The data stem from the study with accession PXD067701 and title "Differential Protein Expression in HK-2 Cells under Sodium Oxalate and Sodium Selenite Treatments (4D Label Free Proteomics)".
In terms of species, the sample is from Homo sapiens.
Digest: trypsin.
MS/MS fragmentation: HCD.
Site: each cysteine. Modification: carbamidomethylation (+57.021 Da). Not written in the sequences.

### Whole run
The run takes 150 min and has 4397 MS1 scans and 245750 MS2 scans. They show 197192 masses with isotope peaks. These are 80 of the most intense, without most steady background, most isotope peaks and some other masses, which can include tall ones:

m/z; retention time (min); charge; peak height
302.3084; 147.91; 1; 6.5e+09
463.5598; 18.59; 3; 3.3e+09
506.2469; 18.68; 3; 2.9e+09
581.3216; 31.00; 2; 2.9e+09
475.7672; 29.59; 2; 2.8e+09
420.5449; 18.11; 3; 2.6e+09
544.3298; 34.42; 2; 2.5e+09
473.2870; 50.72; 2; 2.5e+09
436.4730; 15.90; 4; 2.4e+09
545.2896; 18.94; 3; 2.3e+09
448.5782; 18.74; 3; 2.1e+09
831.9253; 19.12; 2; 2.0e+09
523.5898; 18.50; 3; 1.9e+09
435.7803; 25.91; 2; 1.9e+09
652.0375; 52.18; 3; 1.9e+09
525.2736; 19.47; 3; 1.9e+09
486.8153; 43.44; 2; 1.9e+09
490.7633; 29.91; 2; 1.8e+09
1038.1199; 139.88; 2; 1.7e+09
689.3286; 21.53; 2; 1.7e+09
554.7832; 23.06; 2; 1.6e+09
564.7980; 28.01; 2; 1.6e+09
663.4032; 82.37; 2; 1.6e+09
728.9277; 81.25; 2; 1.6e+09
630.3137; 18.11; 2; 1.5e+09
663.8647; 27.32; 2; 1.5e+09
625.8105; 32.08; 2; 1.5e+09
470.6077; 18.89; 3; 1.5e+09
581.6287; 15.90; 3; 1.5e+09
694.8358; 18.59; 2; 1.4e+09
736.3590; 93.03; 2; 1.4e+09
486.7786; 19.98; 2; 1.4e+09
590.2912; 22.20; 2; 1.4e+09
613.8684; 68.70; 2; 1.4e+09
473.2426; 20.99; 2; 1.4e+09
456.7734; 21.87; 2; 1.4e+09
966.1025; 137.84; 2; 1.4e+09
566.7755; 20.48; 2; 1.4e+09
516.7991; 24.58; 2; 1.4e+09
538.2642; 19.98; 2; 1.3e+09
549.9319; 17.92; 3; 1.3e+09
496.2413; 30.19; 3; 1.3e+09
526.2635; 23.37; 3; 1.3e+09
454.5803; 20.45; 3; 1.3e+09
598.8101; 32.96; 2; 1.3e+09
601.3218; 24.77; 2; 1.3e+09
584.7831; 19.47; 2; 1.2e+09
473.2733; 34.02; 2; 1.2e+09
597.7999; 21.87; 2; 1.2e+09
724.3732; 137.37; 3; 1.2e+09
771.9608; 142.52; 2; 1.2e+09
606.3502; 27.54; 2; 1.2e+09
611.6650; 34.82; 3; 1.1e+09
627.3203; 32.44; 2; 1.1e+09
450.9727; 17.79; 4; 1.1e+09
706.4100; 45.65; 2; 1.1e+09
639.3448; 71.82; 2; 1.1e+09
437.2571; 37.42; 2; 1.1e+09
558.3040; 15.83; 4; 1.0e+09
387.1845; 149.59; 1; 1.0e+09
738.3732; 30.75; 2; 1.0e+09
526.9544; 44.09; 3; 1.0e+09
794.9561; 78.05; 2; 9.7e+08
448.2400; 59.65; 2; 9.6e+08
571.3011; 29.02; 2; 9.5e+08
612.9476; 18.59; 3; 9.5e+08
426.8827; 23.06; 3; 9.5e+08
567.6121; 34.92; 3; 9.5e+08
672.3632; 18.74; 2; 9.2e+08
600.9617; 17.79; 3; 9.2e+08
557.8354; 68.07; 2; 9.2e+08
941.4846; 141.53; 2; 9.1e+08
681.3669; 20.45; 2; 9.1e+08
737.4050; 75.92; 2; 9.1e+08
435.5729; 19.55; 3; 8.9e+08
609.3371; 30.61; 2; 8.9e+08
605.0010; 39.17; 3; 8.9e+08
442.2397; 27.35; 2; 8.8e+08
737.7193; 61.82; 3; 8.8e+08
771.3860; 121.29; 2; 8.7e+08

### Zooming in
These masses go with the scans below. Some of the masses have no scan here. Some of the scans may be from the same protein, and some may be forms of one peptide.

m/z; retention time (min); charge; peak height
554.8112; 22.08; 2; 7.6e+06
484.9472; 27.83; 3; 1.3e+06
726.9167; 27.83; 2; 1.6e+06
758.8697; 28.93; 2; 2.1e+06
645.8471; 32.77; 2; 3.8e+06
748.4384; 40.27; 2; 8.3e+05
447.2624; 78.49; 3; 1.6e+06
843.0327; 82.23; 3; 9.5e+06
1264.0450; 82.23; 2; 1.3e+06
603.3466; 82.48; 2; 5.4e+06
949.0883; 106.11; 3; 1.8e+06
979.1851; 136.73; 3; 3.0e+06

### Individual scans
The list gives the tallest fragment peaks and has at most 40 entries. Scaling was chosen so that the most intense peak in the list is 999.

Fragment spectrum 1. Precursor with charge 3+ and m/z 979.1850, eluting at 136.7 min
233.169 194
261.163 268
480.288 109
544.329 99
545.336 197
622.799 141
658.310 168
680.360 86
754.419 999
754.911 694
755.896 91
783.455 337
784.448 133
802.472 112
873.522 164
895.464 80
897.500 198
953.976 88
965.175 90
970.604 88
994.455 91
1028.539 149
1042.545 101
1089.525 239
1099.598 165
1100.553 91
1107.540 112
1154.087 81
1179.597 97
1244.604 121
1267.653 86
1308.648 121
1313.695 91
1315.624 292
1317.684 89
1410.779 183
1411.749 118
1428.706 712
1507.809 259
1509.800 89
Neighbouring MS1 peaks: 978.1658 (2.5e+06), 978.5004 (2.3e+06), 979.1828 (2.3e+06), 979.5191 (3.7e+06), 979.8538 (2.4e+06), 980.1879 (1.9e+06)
Peptide matches:
1. CITELEQ[-17.0265]HLHAIPPTLAMNPQAQALR (confidence 0.35)
From: CCR4-NOT transcription complex subunit 1 (CNOT1, A5YKK6), if the peptide is right
Fragment ions: 480.288 internal PPTLA | 622.799 b10^2 | 658.310 b11^2 | 754.419 y14^2 | 783.455 y7 | 897.500 y8 | 994.455 b8 | 1028.539 y9 | 1089.525 b9-18 | 1099.598 y10 | 1107.540 b9 | 1244.604 b10 | 1313.695 y12 | 1315.624 b11 | 1410.779 y13 | 1428.706 b12 | 1507.809 y14

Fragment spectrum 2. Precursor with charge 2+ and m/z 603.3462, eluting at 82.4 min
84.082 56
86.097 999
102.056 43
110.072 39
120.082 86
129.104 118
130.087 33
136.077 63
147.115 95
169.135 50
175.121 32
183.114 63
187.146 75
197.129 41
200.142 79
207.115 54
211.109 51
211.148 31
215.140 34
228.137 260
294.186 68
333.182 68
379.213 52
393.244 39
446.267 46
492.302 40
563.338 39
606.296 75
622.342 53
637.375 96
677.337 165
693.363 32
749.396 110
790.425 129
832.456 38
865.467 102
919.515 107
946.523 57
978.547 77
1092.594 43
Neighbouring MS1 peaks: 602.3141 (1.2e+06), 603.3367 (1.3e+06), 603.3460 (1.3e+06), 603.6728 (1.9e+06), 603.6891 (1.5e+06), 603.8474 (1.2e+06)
Peptide matches:
1. ININNPFVFK (confidence 0.99)
From: Cleavage and polyadenylation specificity factor subunit 3 (CPSF3, Q9UKF6)
Fragment ions: 84.082 imm K-17 | 86.097 imm L/I | 120.082 imm F | 129.104 y1-18 | 130.087 y1-17 | 147.115 y1 | 200.142 a2 | 211.109 b2-17 | 228.137 b2 | 294.186 y2 | 637.375 y5 | 865.467 y7 | 978.547 y8 | 1092.594 y9

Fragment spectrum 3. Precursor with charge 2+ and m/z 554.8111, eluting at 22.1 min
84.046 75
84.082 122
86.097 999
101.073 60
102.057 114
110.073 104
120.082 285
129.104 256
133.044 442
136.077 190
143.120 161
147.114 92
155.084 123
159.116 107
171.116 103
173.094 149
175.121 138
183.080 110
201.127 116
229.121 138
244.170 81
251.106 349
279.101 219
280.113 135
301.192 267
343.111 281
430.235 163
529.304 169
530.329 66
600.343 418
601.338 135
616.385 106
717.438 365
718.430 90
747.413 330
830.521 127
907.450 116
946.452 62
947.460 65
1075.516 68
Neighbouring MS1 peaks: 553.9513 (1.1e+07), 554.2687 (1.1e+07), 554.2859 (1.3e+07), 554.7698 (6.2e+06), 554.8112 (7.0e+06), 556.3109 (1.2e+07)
Peptide matches:
1. DYITAEIKR (confidence 0.99)
From: Prefoldin subunit 6 (PFDN6, O15212)
Fragment ions: 84.046 imm E-18 | 84.082 imm K-17 | 86.097 imm L/I | 102.057 imm E | 136.077 imm Y | 175.121 y1 | 251.106 a2 | 279.101 b2 | 616.385 y5 | 717.438 y6 | 830.521 y7

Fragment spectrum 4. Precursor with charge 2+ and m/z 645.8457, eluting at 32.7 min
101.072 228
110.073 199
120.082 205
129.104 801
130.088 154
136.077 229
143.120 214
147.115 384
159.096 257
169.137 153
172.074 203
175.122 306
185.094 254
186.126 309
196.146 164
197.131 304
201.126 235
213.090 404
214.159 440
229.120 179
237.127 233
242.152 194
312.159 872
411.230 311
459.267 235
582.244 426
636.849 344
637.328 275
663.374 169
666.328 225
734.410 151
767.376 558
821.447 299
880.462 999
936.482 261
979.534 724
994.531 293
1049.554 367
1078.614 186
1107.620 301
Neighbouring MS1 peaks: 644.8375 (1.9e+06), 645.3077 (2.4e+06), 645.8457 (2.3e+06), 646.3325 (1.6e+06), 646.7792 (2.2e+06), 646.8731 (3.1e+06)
Peptide matches:
1. DPVVLTYQAER (confidence 0.99)
From: CCR4-NOT transcription complex subunit 1 (CNOT1, A5YKK6)
Fragment ions: 101.072 imm Q | 136.077 imm Y | 175.122 y1 | 185.094 a2 | 213.090 b2 | 312.159 b3 | 411.230 b4 | 637.328 p-17^2 | 666.328 y5 | 767.376 y6 | 880.462 y7 | 979.534 y8

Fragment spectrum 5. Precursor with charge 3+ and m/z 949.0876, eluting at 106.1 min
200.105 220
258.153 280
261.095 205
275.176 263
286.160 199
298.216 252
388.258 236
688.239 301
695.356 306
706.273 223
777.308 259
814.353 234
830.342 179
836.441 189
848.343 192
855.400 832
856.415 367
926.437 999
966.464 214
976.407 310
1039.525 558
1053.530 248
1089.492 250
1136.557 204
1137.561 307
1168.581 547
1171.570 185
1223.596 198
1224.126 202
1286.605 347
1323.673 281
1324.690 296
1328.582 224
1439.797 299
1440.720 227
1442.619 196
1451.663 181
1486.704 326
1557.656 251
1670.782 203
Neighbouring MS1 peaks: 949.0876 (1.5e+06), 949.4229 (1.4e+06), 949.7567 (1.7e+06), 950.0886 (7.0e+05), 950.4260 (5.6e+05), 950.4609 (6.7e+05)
Peptide matches:
1. EMMDQAAAQLAQDNCELACCFIQK (confidence 0.90)
From: CCR4-NOT transcription complex subunit 1 (CNOT1, A5YKK6)
Fragment ions: 258.153 y2-17 | 261.095 b2 | 275.176 y2 | 388.258 y3 | 695.356 y5 | 706.273 b6 | 777.308 b7 | 830.342 b8-18 | 848.343 b8 | 855.400 y6 | 926.437 y7 | 976.407 b9 | 1039.525 y8 | 1089.492 b10 | 1168.581 y9 | 1328.582 y10 | 1557.656 y12

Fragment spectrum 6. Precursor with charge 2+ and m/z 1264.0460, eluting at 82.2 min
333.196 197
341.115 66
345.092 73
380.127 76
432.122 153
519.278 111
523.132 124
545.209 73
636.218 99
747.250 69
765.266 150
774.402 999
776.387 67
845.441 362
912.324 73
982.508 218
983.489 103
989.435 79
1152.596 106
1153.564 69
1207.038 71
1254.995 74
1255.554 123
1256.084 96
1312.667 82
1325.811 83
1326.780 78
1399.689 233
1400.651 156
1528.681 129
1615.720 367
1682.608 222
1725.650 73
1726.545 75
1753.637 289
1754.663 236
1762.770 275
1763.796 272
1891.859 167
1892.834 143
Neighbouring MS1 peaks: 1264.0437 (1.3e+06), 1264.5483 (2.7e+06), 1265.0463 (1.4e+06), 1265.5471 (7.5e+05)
Peptide matches:
1. DSCCLEFSESCGLHAPGTWWK (confidence 0.99)
From: Tetraspanin-4 (TSPAN4, O14817)
Fragment ions: 333.196 y2 | 345.092 b3-18 | 519.278 y3 | 523.132 b4 | 636.218 b5 | 747.250 b6-18 | 765.266 b6 | 774.402 y6 | 845.441 y7 | 912.324 b7 | 982.508 y8 | 1152.596 y10 | 1399.689 y12 | 1528.681 y13 | 1615.720 y14 | 1682.608 b14 | 1753.637 b15 | 1762.770 y15 | 1891.859 y16

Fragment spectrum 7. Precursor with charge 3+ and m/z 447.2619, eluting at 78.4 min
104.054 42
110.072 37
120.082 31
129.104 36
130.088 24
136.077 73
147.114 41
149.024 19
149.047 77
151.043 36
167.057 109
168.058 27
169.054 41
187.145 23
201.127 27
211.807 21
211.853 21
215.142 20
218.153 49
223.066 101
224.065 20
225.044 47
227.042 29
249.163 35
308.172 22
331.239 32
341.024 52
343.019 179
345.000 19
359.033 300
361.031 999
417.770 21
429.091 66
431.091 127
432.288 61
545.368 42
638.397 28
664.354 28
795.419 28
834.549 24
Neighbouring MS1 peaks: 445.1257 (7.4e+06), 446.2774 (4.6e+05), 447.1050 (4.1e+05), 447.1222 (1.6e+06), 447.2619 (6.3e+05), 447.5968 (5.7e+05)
Peptide matches:
1. LGHWLGMITLAK (confidence 0.90)
From: CCR4-NOT transcription complex subunit 1 (CNOT1, A5YKK6)
Fragment ions: 104.054 imm M | 110.072 imm H | 129.104 y1-18 | 130.088 y1-17 | 147.114 y1 | 201.127 y2-17 | 218.153 y2 | 308.172 b3 | 331.239 y3 | 432.288 y4 | 545.368 y5 | 664.354 b6 | 795.419 b7

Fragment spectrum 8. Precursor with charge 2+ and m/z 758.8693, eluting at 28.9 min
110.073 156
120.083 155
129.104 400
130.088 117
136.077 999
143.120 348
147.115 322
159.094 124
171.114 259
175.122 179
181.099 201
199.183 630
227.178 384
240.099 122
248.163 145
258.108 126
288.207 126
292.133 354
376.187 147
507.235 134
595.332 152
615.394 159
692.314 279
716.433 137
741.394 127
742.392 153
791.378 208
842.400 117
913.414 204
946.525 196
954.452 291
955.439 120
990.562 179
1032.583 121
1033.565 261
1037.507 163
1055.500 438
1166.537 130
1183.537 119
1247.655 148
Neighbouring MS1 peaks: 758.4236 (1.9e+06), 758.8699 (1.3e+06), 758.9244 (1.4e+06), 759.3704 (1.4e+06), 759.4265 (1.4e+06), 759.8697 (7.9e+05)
Peptide matches:
1. AVYQTYVNAMNDK (confidence 0.99)
From: Cleavage and polyadenylation specificity factor subunit 3 (CPSF3, Q9UKF6)
Fragment ions: 129.104 y1-18 | 130.088 y1-17 | 136.077 imm Y | 143.120 a2 | 147.115 y1 | 171.114 b2 | 292.133 internal YQ | 376.187 y3 | 507.235 y4 | 692.314 y6 | 791.378 y7 | 954.452 y8 | 1055.500 y9 | 1166.537 y10-17 | 1183.537 y10

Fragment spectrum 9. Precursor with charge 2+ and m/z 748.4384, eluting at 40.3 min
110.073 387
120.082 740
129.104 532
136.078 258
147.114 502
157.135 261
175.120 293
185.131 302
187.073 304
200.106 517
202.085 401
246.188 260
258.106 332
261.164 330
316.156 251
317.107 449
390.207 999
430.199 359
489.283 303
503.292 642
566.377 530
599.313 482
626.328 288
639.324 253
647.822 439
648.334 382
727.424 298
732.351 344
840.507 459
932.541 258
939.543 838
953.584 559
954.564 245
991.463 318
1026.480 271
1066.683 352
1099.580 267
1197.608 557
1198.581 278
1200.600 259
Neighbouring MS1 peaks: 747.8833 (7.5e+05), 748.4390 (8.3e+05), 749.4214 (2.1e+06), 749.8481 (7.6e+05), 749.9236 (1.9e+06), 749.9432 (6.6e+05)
Peptide matches:
1. NSDLLLLVDTHKK (confidence 0.99)
From: Protein GOLM2 (GOLM2, Q6P4E1)
Fragment ions: 110.073 imm H | 129.104 y1-18 | 147.114 y1 | 202.085 b2 | 316.156 internal SDL | 317.107 b3 | 430.199 b4 | 727.424 y6 | 840.507 y7 | 953.584 y8 | 1066.683 y9

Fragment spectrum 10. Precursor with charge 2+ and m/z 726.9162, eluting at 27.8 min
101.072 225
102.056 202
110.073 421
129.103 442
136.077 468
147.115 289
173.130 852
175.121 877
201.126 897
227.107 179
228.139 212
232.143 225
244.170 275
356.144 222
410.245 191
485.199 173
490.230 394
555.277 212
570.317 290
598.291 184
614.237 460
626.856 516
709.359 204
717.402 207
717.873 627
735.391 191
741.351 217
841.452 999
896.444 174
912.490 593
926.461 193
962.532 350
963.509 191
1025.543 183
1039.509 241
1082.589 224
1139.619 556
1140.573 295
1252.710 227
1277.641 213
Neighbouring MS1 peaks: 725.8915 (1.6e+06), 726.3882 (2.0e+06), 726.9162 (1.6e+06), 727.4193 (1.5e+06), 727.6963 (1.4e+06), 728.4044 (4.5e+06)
Peptide matches:
1. SILGGLAPEKDQPK (confidence 0.99)
From: CCR4-NOT transcription complex subunit 1 (CNOT1, A5YKK6)
Fragment ions: 101.072 imm Q | 102.056 imm E | 129.103 y1-18 | 147.115 y1 | 173.130 a2 | 201.126 b2 | 227.107 internal PE | 244.170 y2 | 410.245 b5-18 | 570.317 y11^2 | 598.291 internal PEKDQ | 626.856 y12^2 | 841.452 y7 | 912.490 y8 | 1082.589 y10 | 1139.619 y11 | 1252.710 y12

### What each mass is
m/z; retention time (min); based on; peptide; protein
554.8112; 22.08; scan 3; DYITAEIKR; PFDN6
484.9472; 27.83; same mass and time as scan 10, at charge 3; SILGGLAPEKDQPK; CNOT1
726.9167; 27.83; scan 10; SILGGLAPEKDQPK; CNOT1
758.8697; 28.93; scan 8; AVYQTYVNAMNDK; CPSF3
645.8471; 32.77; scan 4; DPVVLTYQAER; CNOT1
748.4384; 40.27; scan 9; NSDLLLLVDTHKK; GOLM2
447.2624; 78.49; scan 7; LGHWLGMITLAK; CNOT1
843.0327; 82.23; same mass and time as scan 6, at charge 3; DSCCLEFSESCGLHAPGTWWK; TSPAN4
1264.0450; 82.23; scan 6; DSCCLEFSESCGLHAPGTWWK; TSPAN4
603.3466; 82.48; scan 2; ININNPFVFK; CPSF3
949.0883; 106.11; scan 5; EMMDQAAAQLAQDNCELACCFIQK; CNOT1
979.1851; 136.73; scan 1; CITELEQ[-17.0265]HLHAIPPTLAMNPQAQALR (only a guess); CNOT1, if the peptide is right

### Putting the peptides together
- Scans 2 and 8: 2 peptides of Cleavage and polyadenylation specificity factor subunit 3 (CPSF3, Q9UKF6). These scans cover residues 280-292 and 297-306 of its 684 residues.
- Scans 4, 5, 7 and 10: 4 peptides of CCR4-NOT transcription complex subunit 1 (CNOT1, A5YKK6). These scans cover residues 626-639, 1195-1206, 1486-1509 and 1542-1552 of its 2376 residues. Scan 1 may belong here too.